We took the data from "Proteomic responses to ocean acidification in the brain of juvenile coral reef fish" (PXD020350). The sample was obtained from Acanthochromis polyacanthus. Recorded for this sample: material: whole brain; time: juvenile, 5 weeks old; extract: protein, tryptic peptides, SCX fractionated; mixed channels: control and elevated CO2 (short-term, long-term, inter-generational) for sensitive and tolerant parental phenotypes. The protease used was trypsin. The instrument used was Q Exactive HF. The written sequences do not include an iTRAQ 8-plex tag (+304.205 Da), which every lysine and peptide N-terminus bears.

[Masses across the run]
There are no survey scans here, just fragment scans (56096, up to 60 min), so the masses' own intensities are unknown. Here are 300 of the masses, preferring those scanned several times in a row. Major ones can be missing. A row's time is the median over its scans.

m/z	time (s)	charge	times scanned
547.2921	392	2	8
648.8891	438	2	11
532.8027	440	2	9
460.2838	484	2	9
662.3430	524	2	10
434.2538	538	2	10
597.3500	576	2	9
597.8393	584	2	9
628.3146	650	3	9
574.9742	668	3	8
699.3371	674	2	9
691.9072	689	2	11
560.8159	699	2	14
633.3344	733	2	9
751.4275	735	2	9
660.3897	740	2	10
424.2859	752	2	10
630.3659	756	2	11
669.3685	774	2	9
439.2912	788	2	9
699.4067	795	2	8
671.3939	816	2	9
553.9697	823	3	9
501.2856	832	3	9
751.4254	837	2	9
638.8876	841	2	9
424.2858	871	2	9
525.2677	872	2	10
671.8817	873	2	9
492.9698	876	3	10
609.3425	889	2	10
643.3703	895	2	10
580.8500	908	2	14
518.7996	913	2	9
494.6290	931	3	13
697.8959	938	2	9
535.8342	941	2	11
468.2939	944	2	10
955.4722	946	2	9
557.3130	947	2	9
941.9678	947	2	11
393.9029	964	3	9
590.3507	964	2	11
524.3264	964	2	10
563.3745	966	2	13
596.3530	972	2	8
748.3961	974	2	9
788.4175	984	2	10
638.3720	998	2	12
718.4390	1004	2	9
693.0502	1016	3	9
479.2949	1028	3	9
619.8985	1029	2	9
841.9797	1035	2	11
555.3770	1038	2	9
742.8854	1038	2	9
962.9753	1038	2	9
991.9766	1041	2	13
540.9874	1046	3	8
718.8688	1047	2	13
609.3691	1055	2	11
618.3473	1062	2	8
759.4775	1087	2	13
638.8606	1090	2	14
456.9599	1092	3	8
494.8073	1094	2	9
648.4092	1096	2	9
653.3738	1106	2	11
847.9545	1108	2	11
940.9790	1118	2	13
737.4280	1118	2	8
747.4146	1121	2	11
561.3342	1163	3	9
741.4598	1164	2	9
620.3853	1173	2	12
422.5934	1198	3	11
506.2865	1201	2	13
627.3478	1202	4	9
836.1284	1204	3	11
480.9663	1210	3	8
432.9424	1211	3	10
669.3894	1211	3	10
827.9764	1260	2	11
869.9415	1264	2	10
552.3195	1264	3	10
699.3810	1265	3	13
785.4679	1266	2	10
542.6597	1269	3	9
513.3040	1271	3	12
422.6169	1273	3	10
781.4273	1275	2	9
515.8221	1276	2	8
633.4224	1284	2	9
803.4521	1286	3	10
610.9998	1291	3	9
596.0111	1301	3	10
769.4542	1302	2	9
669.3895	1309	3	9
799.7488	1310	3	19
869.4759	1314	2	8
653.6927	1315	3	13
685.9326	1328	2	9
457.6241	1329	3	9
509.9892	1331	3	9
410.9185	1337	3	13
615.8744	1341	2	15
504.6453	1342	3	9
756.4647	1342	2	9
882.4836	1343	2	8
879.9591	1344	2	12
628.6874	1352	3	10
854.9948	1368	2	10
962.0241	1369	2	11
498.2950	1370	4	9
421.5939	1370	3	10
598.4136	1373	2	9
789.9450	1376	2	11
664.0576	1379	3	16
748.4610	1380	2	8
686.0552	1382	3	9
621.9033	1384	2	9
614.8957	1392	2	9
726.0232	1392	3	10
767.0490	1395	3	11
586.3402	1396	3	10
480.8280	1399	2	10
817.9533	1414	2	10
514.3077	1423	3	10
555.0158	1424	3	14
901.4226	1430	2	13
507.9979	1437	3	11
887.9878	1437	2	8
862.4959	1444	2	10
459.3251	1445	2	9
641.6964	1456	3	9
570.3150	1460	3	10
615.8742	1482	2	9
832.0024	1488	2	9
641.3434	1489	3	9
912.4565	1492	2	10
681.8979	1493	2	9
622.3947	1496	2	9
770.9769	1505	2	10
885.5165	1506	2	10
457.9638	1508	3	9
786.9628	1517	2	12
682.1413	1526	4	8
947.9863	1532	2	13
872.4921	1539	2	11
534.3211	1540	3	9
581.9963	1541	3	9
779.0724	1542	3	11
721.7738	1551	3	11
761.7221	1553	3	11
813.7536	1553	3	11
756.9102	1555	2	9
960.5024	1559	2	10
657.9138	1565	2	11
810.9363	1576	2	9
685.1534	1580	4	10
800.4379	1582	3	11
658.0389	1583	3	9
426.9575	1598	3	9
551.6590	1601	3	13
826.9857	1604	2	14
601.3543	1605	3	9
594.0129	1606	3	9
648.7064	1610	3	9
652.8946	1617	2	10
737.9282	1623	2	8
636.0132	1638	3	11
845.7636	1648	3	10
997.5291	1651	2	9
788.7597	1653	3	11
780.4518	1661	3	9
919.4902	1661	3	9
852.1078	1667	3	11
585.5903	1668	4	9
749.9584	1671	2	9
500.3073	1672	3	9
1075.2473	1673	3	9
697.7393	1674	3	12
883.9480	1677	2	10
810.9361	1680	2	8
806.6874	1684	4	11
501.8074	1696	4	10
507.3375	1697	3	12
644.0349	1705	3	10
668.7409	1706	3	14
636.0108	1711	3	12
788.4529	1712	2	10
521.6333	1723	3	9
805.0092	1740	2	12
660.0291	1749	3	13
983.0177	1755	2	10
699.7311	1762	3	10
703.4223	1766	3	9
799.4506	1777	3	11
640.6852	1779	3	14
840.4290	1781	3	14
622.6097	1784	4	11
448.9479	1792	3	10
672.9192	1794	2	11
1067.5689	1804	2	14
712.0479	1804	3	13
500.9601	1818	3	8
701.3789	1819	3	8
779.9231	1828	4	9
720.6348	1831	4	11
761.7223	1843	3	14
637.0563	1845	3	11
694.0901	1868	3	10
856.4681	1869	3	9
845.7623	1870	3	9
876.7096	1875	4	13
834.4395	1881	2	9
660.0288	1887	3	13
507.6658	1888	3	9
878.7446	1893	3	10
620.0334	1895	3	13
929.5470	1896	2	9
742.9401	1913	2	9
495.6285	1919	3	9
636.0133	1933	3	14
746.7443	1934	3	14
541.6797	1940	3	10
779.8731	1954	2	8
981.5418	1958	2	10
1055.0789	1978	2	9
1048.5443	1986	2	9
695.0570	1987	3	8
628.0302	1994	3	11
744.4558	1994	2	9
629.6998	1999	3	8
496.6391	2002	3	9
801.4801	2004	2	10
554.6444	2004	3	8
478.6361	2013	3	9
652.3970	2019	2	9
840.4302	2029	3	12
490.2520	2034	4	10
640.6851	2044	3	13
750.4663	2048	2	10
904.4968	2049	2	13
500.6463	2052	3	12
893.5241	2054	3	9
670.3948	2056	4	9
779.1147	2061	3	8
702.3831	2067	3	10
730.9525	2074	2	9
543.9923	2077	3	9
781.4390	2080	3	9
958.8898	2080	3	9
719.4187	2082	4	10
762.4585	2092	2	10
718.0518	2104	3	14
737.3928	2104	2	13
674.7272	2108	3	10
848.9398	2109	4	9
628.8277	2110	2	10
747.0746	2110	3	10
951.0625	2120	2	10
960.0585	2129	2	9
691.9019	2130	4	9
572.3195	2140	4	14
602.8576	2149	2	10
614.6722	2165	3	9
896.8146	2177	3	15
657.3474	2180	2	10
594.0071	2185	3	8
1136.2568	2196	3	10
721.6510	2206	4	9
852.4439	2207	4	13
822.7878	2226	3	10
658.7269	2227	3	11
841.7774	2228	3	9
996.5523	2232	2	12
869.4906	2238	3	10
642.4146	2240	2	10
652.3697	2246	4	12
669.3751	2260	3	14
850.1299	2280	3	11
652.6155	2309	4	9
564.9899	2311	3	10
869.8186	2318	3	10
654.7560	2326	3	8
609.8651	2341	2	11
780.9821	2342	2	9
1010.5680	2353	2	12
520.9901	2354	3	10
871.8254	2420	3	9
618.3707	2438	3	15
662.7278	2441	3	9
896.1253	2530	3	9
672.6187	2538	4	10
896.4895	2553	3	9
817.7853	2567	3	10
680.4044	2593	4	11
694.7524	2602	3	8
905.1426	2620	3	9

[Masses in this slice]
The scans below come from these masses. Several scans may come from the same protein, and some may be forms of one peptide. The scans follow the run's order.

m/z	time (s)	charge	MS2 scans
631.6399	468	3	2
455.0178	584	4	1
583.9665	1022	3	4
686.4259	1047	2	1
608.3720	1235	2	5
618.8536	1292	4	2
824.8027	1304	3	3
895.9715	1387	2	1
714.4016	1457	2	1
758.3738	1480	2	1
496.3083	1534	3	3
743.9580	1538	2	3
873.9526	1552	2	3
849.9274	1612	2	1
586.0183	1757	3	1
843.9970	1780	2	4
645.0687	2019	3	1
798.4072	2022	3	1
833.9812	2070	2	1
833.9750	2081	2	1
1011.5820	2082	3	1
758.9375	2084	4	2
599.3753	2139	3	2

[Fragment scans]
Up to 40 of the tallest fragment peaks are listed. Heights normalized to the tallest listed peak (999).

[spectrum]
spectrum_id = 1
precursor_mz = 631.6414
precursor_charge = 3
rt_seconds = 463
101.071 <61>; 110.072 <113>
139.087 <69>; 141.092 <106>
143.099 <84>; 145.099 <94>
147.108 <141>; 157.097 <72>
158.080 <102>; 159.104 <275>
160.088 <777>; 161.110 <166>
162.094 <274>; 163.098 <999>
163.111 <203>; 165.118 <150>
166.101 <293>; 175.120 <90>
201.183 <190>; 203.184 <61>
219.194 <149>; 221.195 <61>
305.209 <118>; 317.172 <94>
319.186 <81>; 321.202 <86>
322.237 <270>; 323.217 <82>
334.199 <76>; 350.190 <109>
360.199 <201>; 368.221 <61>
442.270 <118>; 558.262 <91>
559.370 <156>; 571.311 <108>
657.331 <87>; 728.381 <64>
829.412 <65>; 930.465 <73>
Fragment ions: 101.071 imm(Q) | 110.072 imm(H) | 175.120 y1 | 350.190 b3++ | 360.199 y3 | 442.270 b1 | 558.262 y5-CH4SO | 571.311 b2 | 657.331 y6-CH4SO | 829.412 y8-CH4SO | 930.465 y9-CH4SO
Possible sequences: {"HEQAETTAVM(ox)DGQR": "90%"}

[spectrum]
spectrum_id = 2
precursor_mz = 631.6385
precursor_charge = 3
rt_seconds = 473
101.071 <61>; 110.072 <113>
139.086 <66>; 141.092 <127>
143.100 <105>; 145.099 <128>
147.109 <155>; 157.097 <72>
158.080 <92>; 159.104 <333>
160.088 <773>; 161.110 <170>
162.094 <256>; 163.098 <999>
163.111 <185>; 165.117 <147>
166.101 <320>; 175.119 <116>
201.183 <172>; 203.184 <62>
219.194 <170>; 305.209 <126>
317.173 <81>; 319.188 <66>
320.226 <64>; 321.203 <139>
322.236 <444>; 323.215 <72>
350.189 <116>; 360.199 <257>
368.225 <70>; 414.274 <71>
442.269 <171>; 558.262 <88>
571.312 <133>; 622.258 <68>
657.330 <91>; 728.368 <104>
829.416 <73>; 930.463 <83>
Same precursor as scan 1 and at about the same time. Shared peaks include scan 1's b1, b2, b3++, y1 and y3.
Fragment ions: 101.071 imm(Q) | 110.072 imm(H) | 175.119 y1 | 350.189 b3++ | 360.199 y3 | 414.274 a1 | 442.269 b1 | 558.262 y5-CH4SO | 571.312 b2 | 622.258 y5 | 657.330 y6-CH4SO | 728.368 y7-CH4SO | 829.416 y8-CH4SO | 930.463 y9-CH4SO
Possible sequences: {"HEQAETTAVM(ox)DGQR": "90%"}

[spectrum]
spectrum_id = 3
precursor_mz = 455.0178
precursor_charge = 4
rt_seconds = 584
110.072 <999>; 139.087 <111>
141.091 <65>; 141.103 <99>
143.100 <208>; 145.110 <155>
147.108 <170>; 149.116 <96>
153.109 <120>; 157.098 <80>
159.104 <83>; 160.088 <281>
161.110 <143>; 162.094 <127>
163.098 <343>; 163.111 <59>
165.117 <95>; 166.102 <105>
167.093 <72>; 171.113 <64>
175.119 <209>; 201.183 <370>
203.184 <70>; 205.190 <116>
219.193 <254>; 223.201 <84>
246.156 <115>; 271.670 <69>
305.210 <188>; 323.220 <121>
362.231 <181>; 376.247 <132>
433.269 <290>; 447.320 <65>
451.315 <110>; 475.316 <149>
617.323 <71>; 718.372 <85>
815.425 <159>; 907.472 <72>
Fragment ions: 110.072 imm(H) | 175.119 y1 | 246.156 y2 | 305.210 tag ion | 376.247 b1 | 433.269 b2 | 617.323 y5 | 718.372 y6 | 815.425 y7
Possible sequences: {"AGHKPTLEEAR": "99%"}

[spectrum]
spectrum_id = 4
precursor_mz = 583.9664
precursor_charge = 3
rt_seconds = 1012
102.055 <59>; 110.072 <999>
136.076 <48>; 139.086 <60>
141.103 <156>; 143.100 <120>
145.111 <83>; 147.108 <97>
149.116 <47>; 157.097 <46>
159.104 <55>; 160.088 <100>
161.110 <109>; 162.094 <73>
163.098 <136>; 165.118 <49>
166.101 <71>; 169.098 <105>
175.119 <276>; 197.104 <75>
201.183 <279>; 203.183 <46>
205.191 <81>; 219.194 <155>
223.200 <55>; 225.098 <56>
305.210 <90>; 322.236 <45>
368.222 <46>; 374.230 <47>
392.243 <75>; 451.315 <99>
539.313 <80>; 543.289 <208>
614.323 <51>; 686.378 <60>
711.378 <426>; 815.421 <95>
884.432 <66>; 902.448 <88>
Fragment ions: 102.055 imm(E) | 110.072 imm(H) | 141.103 int PA-CO | 169.098 int PA | 175.119 y1 | 197.104 int SH-CO | 225.098 int SH | 305.210 tag ion | 392.243 b1 | 539.313 b2 | 543.289 y5 | 614.323 y6 | 686.378 b3 | 711.378 y7 | 815.421 b4 | 884.432 b5-H2O | 902.448 b5
Possible sequences: {"SFFESHPAPAAER": "99%"}

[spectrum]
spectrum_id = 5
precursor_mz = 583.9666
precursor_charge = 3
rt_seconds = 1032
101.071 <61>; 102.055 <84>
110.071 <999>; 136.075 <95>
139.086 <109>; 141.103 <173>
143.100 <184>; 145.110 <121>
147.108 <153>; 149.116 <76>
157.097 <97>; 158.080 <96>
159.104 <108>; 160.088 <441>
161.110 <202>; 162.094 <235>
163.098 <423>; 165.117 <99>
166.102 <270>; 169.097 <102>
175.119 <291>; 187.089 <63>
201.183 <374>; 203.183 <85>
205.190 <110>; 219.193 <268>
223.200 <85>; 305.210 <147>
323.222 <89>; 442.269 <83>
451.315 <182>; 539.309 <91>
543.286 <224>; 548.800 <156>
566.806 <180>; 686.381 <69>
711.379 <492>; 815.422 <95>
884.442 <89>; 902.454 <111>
The same precursor as scan 4 and at about the same time. The peaks in common include that scan's b2, b3, b4, b5, y1, y5 and y7.
Fragment ions: 102.055 imm(E) | 110.071 imm(H) | 175.119 y1 | 305.210 tag ion | 539.309 b2 | 543.286 y5 | 686.381 b3 | 711.379 y7 | 815.422 b4 | 884.442 b5-H2O | 902.454 b5
Possible sequences: {"SFFESHPAPAAER": "99%"}

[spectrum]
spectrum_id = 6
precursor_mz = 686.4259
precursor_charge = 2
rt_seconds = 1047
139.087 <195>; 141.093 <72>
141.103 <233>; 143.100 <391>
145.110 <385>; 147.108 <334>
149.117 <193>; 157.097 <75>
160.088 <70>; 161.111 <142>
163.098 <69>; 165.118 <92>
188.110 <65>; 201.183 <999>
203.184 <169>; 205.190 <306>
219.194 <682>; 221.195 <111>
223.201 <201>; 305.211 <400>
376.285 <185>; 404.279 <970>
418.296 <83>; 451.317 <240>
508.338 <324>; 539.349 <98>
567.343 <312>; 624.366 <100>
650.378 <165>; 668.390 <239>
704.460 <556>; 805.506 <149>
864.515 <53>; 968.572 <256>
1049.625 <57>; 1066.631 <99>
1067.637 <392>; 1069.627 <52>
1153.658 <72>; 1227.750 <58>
Fragment ions: 305.211 tag ion | 376.285 a1 | 404.279 b1 | 451.317 y1 | 508.338 y2 | 539.349 a2 | 567.343 b2 | 650.378 b3-H2O | 668.390 b3 | 704.460 y4 | 805.506 y5 | 864.515 b5 | 968.572 y6
Possible sequences: {"VYTPVGK": "99%"}

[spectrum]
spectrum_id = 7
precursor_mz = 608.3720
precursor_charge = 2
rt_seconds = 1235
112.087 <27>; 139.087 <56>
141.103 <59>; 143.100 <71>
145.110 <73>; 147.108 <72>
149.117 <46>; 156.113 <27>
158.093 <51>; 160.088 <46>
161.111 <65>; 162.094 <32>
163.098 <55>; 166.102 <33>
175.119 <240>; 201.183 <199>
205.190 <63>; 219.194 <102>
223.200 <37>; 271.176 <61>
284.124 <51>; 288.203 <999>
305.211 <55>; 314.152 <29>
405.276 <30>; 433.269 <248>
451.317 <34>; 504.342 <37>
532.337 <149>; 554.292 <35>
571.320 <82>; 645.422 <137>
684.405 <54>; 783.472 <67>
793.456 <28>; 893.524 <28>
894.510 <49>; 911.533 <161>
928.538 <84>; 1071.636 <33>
Fragment ions: 112.087 imm(R-NH3) | 158.093 y1-NH3 | 175.119 y1 | 271.176 y2-NH3 | 284.124 int PAD | 288.203 y2 | 305.211 tag ion | 405.276 a1 | 433.269 b1 | 504.342 a2 | 532.337 b2 | 554.292 y5-NH3 | 571.320 y5 | 645.422 b3 | 684.405 y6 | 783.472 y7 | 928.538 b6
Possible sequences: {"QVLPADLR": "99%"}

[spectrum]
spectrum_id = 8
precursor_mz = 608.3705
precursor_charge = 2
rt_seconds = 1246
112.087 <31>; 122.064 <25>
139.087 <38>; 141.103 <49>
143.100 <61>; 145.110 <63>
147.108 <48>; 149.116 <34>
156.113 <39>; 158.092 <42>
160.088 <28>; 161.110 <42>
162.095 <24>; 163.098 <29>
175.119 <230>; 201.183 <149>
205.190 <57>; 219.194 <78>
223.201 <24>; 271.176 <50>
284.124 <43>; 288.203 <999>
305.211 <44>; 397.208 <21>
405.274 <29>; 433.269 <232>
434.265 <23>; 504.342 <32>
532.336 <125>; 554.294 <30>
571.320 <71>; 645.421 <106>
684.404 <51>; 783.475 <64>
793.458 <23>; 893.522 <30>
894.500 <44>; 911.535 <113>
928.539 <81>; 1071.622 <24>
Same precursor as scan 7 and at about the same time. The peaks in common include scan 7's b2, b3, b6, y1, y2, y5, y6 and y7.
Fragment ions: 112.087 imm(R-NH3) | 158.092 y1-NH3 | 175.119 y1 | 271.176 y2-NH3 | 284.124 int PAD | 288.203 y2 | 305.211 tag ion | 397.208 int LPAD | 405.274 a1 | 433.269 b1 | 504.342 a2 | 532.336 b2 | 554.294 y5-NH3 | 571.320 y5 | 645.421 b3 | 684.404 y6 | 783.475 y7 | 928.539 b6
Possible sequences: {"QVLPADLR": "99%"}

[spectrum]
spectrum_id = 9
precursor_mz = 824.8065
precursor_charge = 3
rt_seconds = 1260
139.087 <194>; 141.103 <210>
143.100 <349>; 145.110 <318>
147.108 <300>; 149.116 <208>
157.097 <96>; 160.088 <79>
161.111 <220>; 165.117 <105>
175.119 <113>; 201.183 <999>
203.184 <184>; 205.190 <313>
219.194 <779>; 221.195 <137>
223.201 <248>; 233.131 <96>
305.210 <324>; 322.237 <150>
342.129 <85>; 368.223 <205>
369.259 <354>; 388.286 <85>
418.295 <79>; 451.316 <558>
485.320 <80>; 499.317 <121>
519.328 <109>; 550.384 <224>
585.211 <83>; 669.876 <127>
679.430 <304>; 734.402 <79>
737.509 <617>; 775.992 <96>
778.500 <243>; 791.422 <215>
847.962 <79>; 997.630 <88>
Fragment ions: 305.210 tag ion | 342.129 int PED | 369.259 b1++ | 451.316 y1 | 499.317 b3++ | 550.384 y2 | 585.211 int PEDEN | 669.876 b6++ | 679.430 y3 | 734.402 b7++ | 737.509 b1 | 778.500 y4 | 791.422 b8++ | 847.962 b9++ | 997.630 b3
Possible sequences: {"KPYPEDENLVEVK": "99%"}

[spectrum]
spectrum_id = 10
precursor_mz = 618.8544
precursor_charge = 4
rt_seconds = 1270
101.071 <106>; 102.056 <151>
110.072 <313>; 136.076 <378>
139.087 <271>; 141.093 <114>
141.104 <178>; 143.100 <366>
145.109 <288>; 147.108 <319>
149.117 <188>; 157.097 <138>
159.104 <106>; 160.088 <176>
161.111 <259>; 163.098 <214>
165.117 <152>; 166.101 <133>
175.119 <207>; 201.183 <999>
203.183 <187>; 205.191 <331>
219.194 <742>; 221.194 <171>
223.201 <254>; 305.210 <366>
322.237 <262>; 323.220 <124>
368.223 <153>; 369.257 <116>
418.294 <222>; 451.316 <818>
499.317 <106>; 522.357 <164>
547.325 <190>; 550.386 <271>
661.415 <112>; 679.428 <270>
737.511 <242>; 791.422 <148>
Same neutral mass as scan 9, at another charge and at about the same time. Shared peaks include that scan's b1, b1++, b3++, b8++, y1, y2 and y3.
Fragment ions: 102.056 imm(E) | 136.076 imm(Y) | 305.210 tag ion | 369.257 b1++ | 451.316 y1 | 499.317 b3++ | 550.386 y2 | 661.415 y3-H2O | 679.428 y3 | 737.511 b1 | 791.422 b8++
Possible sequences: {"KPYPEDENLVEVK": "99%"}

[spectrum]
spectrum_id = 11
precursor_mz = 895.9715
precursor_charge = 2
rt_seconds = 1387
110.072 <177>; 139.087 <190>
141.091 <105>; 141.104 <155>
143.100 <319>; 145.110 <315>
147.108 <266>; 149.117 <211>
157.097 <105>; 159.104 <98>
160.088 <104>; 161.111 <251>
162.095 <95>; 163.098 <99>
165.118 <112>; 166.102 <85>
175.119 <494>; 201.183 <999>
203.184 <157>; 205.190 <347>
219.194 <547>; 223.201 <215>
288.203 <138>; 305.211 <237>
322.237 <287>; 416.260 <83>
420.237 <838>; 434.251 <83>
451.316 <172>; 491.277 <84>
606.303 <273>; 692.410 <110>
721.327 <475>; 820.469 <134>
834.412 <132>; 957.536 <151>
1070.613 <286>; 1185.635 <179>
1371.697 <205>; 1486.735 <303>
Fragment ions: 110.072 imm(H) | 175.119 y1 | 305.211 tag ion | 416.260 y3 | 420.237 b1 | 491.277 b2 | 606.303 b3 | 692.410 y5 | 721.327 b4 | 820.469 y6 | 834.412 b5 | 957.536 y7 | 1070.613 y8 | 1185.635 y9 | 1371.697 y11
Possible sequences: {"DADDIHQYLLQR": "98%"}

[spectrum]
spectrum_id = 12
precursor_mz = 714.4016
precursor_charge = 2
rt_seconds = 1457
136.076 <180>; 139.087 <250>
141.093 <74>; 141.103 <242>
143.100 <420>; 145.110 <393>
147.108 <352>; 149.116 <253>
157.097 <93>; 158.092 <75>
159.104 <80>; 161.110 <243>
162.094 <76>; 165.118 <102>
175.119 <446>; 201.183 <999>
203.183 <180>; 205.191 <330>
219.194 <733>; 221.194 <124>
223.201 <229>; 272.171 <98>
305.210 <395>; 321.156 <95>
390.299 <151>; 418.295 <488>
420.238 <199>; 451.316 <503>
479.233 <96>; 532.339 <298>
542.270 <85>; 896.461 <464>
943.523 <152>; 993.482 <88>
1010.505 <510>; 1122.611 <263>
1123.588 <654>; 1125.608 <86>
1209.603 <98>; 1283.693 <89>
Fragment ions: 136.076 imm(Y) | 158.092 y1-NH3 | 175.119 y1 | 305.210 tag ion | 321.156 y2-NH3 | 390.299 a1 | 418.295 b1 | 532.339 b2 | 542.270 y4 | 896.461 y8 | 993.482 y9-NH3 | 1010.505 y9
Possible sequences: {"INPGTVGFYR": "90%"}

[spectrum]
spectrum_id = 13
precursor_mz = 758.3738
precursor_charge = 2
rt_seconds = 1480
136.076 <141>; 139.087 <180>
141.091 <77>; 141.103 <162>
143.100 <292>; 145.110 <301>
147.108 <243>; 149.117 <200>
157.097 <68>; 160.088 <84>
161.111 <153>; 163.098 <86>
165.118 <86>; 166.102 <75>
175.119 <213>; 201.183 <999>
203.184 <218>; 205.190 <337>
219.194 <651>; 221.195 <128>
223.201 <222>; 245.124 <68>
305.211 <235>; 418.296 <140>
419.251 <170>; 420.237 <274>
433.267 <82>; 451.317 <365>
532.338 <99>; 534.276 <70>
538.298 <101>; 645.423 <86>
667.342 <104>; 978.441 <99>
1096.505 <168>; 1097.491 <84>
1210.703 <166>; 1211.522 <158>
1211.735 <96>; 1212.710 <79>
Fragment ions: 136.076 imm(Y) | 175.119 y1 | 245.124 y2-NH3 | 305.211 tag ion | 420.237 b1 | 534.276 b2 | 538.298 y4 | 667.342 y5 | 978.441 b5 | 1096.505 y8
Possible sequences: {"DNWEELYSR": "99%"}

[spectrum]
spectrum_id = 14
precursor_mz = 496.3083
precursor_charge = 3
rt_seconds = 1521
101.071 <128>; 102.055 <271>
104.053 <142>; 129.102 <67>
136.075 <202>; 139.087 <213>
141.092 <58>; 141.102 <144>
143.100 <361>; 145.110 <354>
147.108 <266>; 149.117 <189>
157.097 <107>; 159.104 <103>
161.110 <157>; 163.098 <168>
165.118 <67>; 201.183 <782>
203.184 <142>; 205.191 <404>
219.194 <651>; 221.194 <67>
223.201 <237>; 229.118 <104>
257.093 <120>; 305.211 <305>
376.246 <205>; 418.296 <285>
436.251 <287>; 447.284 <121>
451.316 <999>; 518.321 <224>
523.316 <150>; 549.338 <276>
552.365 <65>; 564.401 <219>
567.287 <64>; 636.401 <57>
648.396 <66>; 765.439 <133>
Fragment ions: 102.055 imm(E) | 305.211 tag ion | 451.316 y1 | 518.321 y7++ | 523.316 b2 | 552.365 y2 | 636.401 b3 | 765.439 b4
Possible sequences: {"FALEVATK": "99%"}

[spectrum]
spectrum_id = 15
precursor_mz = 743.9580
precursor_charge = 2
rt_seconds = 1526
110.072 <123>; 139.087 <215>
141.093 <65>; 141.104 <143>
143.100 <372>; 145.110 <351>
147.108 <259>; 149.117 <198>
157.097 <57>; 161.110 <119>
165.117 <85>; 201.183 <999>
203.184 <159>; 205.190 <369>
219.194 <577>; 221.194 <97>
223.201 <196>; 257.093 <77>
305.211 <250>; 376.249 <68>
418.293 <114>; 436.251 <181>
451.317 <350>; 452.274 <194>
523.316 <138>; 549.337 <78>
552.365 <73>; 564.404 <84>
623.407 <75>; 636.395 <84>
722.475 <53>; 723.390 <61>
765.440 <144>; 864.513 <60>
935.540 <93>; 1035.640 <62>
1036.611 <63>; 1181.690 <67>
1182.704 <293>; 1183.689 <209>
The same neutral mass as scan 14, at another charge and at about the same time. The peaks in common include that scan's b2, b3, b4, y1 and y2.
Fragment ions: 305.211 tag ion | 451.317 y1 | 452.274 b1 | 523.316 b2 | 552.365 y2 | 623.407 y3 | 636.395 b3 | 722.475 y4 | 765.440 b4 | 864.513 b5 | 935.540 b6 | 1035.640 y7 | 1036.611 b7
Possible sequences: {"FALEVATK": "99%"}

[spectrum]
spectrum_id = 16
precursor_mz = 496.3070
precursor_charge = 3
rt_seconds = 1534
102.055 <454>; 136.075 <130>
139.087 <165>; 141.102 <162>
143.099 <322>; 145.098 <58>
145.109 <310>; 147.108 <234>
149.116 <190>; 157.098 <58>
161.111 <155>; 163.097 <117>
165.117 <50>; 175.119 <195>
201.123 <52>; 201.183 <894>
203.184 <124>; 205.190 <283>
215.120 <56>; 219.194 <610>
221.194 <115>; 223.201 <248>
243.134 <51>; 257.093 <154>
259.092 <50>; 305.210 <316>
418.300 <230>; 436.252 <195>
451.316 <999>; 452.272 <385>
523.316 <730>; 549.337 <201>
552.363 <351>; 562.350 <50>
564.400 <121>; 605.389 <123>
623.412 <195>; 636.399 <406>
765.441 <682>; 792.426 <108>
The same neutral mass as scan 15, in a different charge state and at about the same time. The peaks in common include scan 15's b2, b3, b4, y1 and y2.
Fragment ions: 102.055 imm(E) | 305.210 tag ion | 451.316 y1 | 523.316 b2 | 552.363 y2 | 605.389 y3-H2O | 636.399 b3 | 765.441 b4
Possible sequences: {"FALEVATK": "99%"}

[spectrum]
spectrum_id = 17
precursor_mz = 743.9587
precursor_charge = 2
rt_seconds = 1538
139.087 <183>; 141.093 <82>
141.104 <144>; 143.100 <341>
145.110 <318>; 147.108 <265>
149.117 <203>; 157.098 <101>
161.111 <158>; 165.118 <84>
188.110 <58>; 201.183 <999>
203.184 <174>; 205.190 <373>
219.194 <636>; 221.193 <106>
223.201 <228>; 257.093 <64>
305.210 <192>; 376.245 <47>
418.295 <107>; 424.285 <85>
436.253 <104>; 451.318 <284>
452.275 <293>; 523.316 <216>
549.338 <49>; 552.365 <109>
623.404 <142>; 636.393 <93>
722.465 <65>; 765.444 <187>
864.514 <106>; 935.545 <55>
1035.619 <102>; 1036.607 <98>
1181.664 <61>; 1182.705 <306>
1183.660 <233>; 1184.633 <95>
The same neutral mass as scan 14, in a different charge state and at about the same time. Shared peaks include that scan's b2, b3, b4, y1 and y2.
Fragment ions: 305.210 tag ion | 424.285 a1 | 451.318 y1 | 452.275 b1 | 523.316 b2 | 552.365 y2 | 623.404 y3 | 636.393 b3 | 722.465 y4 | 765.444 b4 | 864.514 b5 | 935.545 b6 | 1035.619 y7 | 1036.607 b7
Possible sequences: {"FALEVATK": "99%"}

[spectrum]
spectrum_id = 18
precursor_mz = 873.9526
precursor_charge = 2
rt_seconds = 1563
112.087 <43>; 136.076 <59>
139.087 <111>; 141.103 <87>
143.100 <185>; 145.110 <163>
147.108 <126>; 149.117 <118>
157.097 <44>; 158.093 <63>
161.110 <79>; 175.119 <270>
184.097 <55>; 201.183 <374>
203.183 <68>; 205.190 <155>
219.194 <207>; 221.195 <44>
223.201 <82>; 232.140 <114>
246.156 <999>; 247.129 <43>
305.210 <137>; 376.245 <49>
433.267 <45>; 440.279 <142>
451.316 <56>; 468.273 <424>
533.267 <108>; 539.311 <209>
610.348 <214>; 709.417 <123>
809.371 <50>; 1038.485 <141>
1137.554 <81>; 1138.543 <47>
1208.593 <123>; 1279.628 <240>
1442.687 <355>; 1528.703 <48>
Fragment ions: 112.087 imm(R-NH3) | 136.076 imm(Y) | 158.093 y1-NH3 | 175.119 y1 | 246.156 y2 | 305.210 tag ion | 440.279 a1 | 468.273 b1 | 533.267 y5 | 539.311 b2 | 610.348 b3 | 709.417 b4 | 809.371 y7 | 1038.485 y9 | 1137.554 y10 | 1208.593 y11 | 1279.628 y12
Possible sequences: {"YAAVTQFEATDAR": "99%"}

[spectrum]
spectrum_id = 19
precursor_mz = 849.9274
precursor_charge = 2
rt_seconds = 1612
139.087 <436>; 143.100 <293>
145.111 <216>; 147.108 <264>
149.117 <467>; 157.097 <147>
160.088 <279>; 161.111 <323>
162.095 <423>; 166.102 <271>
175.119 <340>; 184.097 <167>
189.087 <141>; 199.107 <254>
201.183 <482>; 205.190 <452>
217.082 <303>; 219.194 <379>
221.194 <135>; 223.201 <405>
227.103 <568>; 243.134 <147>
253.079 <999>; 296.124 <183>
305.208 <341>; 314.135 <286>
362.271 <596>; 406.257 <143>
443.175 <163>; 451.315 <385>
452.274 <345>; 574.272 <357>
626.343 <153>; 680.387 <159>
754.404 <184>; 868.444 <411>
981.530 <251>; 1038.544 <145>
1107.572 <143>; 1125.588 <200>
Fragment ions: no assignments
Possible sequences: unidentified

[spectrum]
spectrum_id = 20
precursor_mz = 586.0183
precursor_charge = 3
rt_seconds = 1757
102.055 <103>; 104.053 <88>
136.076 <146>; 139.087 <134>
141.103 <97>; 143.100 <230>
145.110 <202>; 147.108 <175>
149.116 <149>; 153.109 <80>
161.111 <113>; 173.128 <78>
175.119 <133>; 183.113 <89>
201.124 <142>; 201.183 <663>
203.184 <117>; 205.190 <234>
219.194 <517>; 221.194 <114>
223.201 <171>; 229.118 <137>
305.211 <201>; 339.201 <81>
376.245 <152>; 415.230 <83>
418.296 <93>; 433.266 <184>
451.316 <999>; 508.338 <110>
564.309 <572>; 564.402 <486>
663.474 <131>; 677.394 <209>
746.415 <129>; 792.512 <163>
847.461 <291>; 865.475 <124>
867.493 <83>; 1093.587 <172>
Fragment ions: 102.055 imm(E) | 104.053 imm(M) | 173.128 int IS-CO | 183.113 int IS-H2O | 201.124 int IS | 229.118 int VE | 305.211 tag ion | 376.245 b1 | 433.266 b2 | 451.316 y1 | 564.309 b3 | 564.402 y2 | 663.474 y3 | 677.394 b4 | 746.415 b5-H2O | 792.512 y4 | 847.461 b6-H2O | 865.475 b6 | 1093.587 b8
Possible sequences: {"AGMISTVEVLK": "99%"}

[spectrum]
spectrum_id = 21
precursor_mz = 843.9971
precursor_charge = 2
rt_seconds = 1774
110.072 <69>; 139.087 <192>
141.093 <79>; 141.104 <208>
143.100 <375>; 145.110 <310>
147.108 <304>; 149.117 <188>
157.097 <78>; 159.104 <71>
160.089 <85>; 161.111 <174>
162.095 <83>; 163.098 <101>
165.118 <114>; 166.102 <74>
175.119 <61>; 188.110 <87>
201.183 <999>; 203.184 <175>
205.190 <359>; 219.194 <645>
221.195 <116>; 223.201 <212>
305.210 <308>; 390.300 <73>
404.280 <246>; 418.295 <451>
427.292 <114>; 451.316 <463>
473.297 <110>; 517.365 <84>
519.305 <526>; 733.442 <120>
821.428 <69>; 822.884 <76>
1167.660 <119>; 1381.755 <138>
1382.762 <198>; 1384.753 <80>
Fragment ions: 305.210 tag ion | 390.300 a1 | 418.295 b1 | 451.316 y1 | 733.442 b4
Possible sequences: {"LTVDGFAIDK": "90%"}

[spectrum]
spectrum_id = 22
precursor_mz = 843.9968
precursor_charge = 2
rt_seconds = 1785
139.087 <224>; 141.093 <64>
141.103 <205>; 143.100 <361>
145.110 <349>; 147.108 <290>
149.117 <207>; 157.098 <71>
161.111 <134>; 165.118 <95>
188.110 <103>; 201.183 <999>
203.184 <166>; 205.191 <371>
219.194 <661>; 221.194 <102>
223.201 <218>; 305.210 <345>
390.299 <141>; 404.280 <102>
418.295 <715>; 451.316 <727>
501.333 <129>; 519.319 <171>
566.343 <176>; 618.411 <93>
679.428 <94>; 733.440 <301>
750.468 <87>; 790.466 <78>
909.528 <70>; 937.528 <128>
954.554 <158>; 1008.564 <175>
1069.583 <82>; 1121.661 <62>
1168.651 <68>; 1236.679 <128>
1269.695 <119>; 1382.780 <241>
The same precursor as scan 21 and at about the same time. The peaks in common include scan 21's b1, b4 and y1.
Fragment ions: 305.210 tag ion | 390.299 a1 | 418.295 b1 | 451.316 y1 | 501.333 b2-H2O | 566.343 y2 | 618.411 b3 | 679.428 y3 | 733.440 b4 | 750.468 y4 | 790.466 b5 | 909.528 a6 | 937.528 b6 | 954.554 y6 | 1008.564 b7 | 1069.583 y7 | 1168.651 y8 | 1236.679 b9 | 1269.695 y9
Possible sequences: {"LTVDGFAIDK": "99%"}

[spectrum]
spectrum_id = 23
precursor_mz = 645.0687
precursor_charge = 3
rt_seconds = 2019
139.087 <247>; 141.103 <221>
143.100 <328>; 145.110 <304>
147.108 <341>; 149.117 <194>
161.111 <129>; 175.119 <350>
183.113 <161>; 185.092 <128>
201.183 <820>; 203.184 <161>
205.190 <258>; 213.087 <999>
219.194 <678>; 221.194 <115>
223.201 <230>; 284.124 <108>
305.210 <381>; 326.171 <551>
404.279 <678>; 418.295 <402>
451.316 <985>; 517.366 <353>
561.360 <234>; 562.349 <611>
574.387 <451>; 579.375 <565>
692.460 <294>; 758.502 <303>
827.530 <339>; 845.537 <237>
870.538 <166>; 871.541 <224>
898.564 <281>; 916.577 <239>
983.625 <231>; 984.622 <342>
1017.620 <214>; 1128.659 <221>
Fragment ions: 185.092 int PD-CO | 213.087 int PD | 284.124 int APD | 305.210 tag ion | 326.171 int PDL | 404.279 b1 | 451.316 y1 | 517.366 b2 | 562.349 y2-NH3 | 574.387 b3 | 579.375 y2 | 692.460 y3 | 758.502 b5 | 827.530 b6-H2O | 845.537 b6 | 898.564 b7-H2O | 916.577 b7 | 1017.620 y6 | 1128.659 b9
Possible sequences: {"VLGAISAPDLIQK": "99%"}

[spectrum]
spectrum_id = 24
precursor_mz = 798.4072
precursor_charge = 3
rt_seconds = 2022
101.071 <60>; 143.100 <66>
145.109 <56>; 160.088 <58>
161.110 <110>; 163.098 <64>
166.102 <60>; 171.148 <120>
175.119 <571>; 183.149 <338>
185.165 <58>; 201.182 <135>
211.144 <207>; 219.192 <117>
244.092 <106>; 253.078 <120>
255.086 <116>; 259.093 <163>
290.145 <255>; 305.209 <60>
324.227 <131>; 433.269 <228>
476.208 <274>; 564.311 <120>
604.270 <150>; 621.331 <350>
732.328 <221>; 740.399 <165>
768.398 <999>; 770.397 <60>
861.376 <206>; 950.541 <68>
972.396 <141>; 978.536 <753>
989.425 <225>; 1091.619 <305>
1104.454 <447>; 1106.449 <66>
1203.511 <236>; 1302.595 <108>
Fragment ions: 101.071 imm(Q) | 175.119 y1 | 183.149 int PI-CO | 211.144 int PI | 244.092 int DQ | 290.145 y2 | 305.209 tag ion | 324.227 int PII | 433.269 b1 | 476.208 y4 | 564.311 b2 | 604.270 y5 | 621.331 b3 | 732.328 y6 | 740.399 a4 | 768.398 b4 | 861.376 y7 | 950.541 a6 | 972.396 y8-NH3 | 978.536 b6 | 989.425 y8 | 1091.619 b7 | 1104.454 y9 | 1203.511 y10 | 1302.595 y11
Possible sequences: {"QMGFPIIVVDQEQQGEDR": "99%"}

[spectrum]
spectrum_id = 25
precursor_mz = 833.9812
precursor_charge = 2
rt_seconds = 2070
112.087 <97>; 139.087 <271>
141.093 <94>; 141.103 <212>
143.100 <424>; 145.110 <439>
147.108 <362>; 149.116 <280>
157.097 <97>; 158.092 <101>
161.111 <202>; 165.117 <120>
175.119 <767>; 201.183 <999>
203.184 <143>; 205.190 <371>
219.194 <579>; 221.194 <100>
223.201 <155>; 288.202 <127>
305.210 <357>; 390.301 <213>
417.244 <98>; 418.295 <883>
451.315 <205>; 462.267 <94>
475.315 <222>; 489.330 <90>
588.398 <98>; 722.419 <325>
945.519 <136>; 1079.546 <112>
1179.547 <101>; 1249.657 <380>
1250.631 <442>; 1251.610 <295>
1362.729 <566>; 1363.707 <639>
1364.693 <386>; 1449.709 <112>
Fragment ions: 112.087 imm(R-NH3) | 158.092 y1-NH3 | 175.119 y1 | 305.210 tag ion | 390.301 a1 | 418.295 b1 | 462.267 y4 | 475.315 b2 | 588.398 b3 | 722.419 y6 | 945.519 b6 | 1079.546 y9 | 1249.657 y11
Possible sequences: {"LGLQNDLFSLSR": "90%"}

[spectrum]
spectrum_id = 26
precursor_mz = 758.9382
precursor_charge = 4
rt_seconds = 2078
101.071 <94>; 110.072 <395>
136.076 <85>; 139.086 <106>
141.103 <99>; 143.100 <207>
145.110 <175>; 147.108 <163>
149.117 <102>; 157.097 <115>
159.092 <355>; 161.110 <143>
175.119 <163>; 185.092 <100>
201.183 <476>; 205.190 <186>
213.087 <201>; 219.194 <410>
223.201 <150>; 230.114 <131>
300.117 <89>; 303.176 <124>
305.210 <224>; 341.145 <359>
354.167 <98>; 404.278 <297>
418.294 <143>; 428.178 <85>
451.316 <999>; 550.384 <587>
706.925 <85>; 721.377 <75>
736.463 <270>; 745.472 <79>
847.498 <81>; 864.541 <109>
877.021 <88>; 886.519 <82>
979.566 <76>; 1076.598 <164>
Fragment ions: 101.071 imm(Q) | 157.097 int GV | 159.092 imm(W) | 185.092 int SP | 213.087 int PD | 300.117 int SPD | 305.210 tag ion | 341.145 int PDQ | 404.278 b1 | 428.178 int SPDQ | 451.316 y1 | 550.384 y2 | 706.925 b10++ | 736.463 y3 | 745.472 b4 | 847.498 y4-NH3 | 1076.598 y6
Possible sequences: {"VLLDRPETAITLSGVSPDQWVK": "90%"}

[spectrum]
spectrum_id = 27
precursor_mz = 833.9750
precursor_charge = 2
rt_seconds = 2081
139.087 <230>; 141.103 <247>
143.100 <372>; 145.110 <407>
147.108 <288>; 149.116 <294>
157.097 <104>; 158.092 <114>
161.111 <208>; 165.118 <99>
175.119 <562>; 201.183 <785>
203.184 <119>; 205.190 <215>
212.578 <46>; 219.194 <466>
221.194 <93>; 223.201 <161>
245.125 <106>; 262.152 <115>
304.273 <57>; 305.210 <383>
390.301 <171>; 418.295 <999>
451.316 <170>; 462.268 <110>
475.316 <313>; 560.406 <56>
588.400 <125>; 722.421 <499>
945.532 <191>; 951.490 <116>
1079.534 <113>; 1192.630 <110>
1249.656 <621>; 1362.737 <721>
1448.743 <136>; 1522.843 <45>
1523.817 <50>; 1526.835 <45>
The same precursor as scan 25 and at about the same time. Recurring here: scan 25's b2, b3, b6, y1, y4, y6, y9 and y11.
Fragment ions: 158.092 y1-NH3 | 175.119 y1 | 245.125 y2-NH3 | 262.152 y2 | 305.210 tag ion | 390.301 a1 | 418.295 b1 | 462.268 y4 | 475.316 b2 | 560.406 a3 | 588.400 b3 | 722.421 y6 | 945.532 b6 | 951.490 y8 | 1079.534 y9 | 1192.630 y10 | 1249.656 y11
Possible sequences: {"LGLQNDLFSLSR": "99%"}

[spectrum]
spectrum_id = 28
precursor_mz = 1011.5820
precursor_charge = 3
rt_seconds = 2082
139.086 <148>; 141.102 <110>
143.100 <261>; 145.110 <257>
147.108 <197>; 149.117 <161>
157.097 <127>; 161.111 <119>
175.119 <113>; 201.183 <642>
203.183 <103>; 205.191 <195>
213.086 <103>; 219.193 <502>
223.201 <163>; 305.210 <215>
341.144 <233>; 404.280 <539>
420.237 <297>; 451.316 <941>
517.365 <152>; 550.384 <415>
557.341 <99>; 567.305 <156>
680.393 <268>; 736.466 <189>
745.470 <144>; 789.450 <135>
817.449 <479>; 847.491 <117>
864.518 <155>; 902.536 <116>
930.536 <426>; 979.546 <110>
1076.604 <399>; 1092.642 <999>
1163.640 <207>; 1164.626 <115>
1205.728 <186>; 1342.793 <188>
The same neutral mass as scan 26, at another charge and at about the same time. Shared peaks include scan 26's b1, b4, y1, y2, y3 and y6.
Fragment ions: 305.210 tag ion | 341.144 int PDQ | 404.280 b1 | 451.316 y1 | 517.365 b2 | 550.384 y2 | 736.466 y3 | 745.470 b4 | 847.491 y4-NH3 | 864.518 y4 | 979.546 y5 | 1076.604 y6 | 1163.640 y7
Possible sequences: {"VLLDRPETAITLSGVSPDQWVK": "90%"}
Probably mixed in: DFLHLPPEIVPATLR [z=2] - 175.119 y1 | 557.341 y5 | 567.305 b2 | 680.393 b3 | 817.449 b4 | 930.536 b5 | 1092.642 y10 | 1205.728 y11

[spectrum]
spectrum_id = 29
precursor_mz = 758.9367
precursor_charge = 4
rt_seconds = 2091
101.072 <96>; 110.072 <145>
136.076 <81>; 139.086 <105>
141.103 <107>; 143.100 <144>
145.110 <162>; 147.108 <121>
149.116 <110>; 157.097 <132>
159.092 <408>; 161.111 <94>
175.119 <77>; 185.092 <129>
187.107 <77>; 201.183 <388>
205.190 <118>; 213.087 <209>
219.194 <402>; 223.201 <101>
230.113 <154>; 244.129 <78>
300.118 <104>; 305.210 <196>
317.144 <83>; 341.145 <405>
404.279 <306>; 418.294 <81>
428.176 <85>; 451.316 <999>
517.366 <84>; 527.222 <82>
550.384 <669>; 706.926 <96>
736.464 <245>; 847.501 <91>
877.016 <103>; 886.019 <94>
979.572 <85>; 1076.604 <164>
The same precursor as scan 26 and at about the same time. The peaks in common include that scan's b1, b10++, y1, y2, y3 and y6.
Fragment ions: 101.072 imm(Q) | 157.097 int GV | 159.092 imm(W) | 185.092 int SP | 187.107 int VS | 213.087 int PD | 244.129 int SGV | 300.118 int SPD | 305.210 tag ion | 341.145 int PDQ | 404.279 b1 | 428.176 int SPDQ | 451.316 y1 | 517.366 b2 | 527.222 int PDQW | 550.384 y2 | 706.926 b10++ | 736.464 y3 | 847.501 y4-NH3 | 877.016 b14-H2O++ | 886.019 b14++ | 1076.604 y6
Possible sequences: {"VLLDRPETAITLSGVSPDQWVK": "90%"}

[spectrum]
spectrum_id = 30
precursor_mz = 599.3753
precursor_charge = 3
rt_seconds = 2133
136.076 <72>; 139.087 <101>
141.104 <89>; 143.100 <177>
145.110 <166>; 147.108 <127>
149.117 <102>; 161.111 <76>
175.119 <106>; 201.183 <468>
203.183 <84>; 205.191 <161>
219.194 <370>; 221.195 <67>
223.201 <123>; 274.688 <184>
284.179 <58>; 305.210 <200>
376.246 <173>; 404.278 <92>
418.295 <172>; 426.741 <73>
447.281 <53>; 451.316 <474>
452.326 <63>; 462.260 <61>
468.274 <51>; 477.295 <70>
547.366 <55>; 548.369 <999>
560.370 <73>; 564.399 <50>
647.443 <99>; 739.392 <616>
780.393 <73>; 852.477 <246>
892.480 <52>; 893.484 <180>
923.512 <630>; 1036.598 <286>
Fragment ions: 274.688 y2++ | 305.210 tag ion | 376.246 b1 | 451.316 y1 | 477.295 b2 | 548.369 y2 | 647.443 y3 | 739.392 b4 | 852.477 b5 | 923.512 b6 | 1036.598 b7
Possible sequences: {"ATFDIALIVPK": "99%"}

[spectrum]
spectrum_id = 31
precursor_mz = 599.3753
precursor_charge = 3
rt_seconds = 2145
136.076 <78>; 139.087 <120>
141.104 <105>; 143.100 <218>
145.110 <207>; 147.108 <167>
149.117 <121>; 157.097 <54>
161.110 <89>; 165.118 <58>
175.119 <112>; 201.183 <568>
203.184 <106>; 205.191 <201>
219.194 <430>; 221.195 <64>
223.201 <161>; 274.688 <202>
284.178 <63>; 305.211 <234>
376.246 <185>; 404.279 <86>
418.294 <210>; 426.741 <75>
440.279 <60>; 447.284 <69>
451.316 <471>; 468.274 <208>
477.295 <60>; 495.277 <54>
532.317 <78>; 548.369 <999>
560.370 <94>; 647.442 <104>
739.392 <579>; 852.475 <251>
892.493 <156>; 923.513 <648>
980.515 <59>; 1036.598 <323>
The same precursor as scan 30 and at about the same time. The peaks in common include that scan's b4, b5, b6, b7, y1, y2, y2++ and y3.
Fragment ions: 274.688 y2++ | 305.211 tag ion | 376.246 b1 | 451.316 y1 | 477.295 b2 | 548.369 y2 | 647.442 y3 | 739.392 b4 | 852.475 b5 | 923.513 b6 | 1036.598 b7
Possible sequences: {"ATFDIALIVPK": "99%"}

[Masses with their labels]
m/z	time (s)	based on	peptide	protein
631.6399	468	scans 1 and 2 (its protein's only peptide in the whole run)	HEQAETTAVM(ox)DGQR	Methylosome subunit pICln (A0A3Q1HW73) (rests on one peptide)
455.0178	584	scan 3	AGHKPTLEEAR	Aminopeptidase (A0A3Q1G8D2)
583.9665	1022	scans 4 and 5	SFFESHPAPAAER	Aminopeptidase (A0A3Q1G8D2)
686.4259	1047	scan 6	VYTPVGK	Aminopeptidase (A0A3Q1G8D2)
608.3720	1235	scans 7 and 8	QVLPADLR	Aminopeptidase (A0A3Q1G8D2)
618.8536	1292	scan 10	KPYPEDENLVEVK	Aminopeptidase (A0A3Q1G8D2)
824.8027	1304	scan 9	KPYPEDENLVEVK	Aminopeptidase (A0A3Q1G8D2)
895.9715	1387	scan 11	DADDIHQYLLQR	Aminopeptidase (A0A3Q1G8D2)
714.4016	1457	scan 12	INPGTVGFYR	Aminopeptidase (A0A3Q1G8D2)
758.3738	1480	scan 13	DNWEELYSR	Aminopeptidase (A0A3Q1G8D2)
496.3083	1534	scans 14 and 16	FALEVATK	Aminopeptidase (A0A3Q1G8D2)
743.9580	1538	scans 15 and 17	FALEVATK	Aminopeptidase (A0A3Q1G8D2)
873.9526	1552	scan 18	YAAVTQFEATDAR	Aminopeptidase (A0A3Q1G8D2)
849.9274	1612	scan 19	not assigned	-
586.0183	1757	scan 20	AGMISTVEVLK	Aminopeptidase (A0A3Q1G8D2)
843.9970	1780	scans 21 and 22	LTVDGFAIDK	Aminopeptidase (A0A3Q1G8D2)
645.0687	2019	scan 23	VLGAISAPDLIQK	Aminopeptidase (A0A3Q1G8D2)
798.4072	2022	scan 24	QMGFPIIVVDQEQQGEDR	Aminopeptidase (A0A3Q1G8D2)
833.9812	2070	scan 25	LGLQNDLFSLSR	Aminopeptidase (A0A3Q1G8D2)
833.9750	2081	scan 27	LGLQNDLFSLSR	Aminopeptidase (A0A3Q1G8D2)
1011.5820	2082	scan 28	VLLDRPETAITLSGVSPDQWVK	Aminopeptidase (A0A3Q1G8D2)
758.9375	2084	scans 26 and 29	VLLDRPETAITLSGVSPDQWVK	Aminopeptidase (A0A3Q1G8D2)
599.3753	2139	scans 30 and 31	ATFDIALIVPK	Aminopeptidase (A0A3Q1G8D2)

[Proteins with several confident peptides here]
- Scans 3, 4, 5, 6, 7, 8, 9, 10, 11, 12, 13, 14, 15, 16, 17, 18, 20, 21, 22, 23, 24, 25, 26, 27, 28, 29, 30 and 31: 17 peptides of Aminopeptidase (A0A3Q1G8D2). These scans cover residues 189-201, 214-224, 238-250, 284-290, 296-303, 516-533, 575-606, 632-654, 732-742, 753-760, 798-810, 849-857, 870-879, 886-898 and 917-928 of its 933 residues.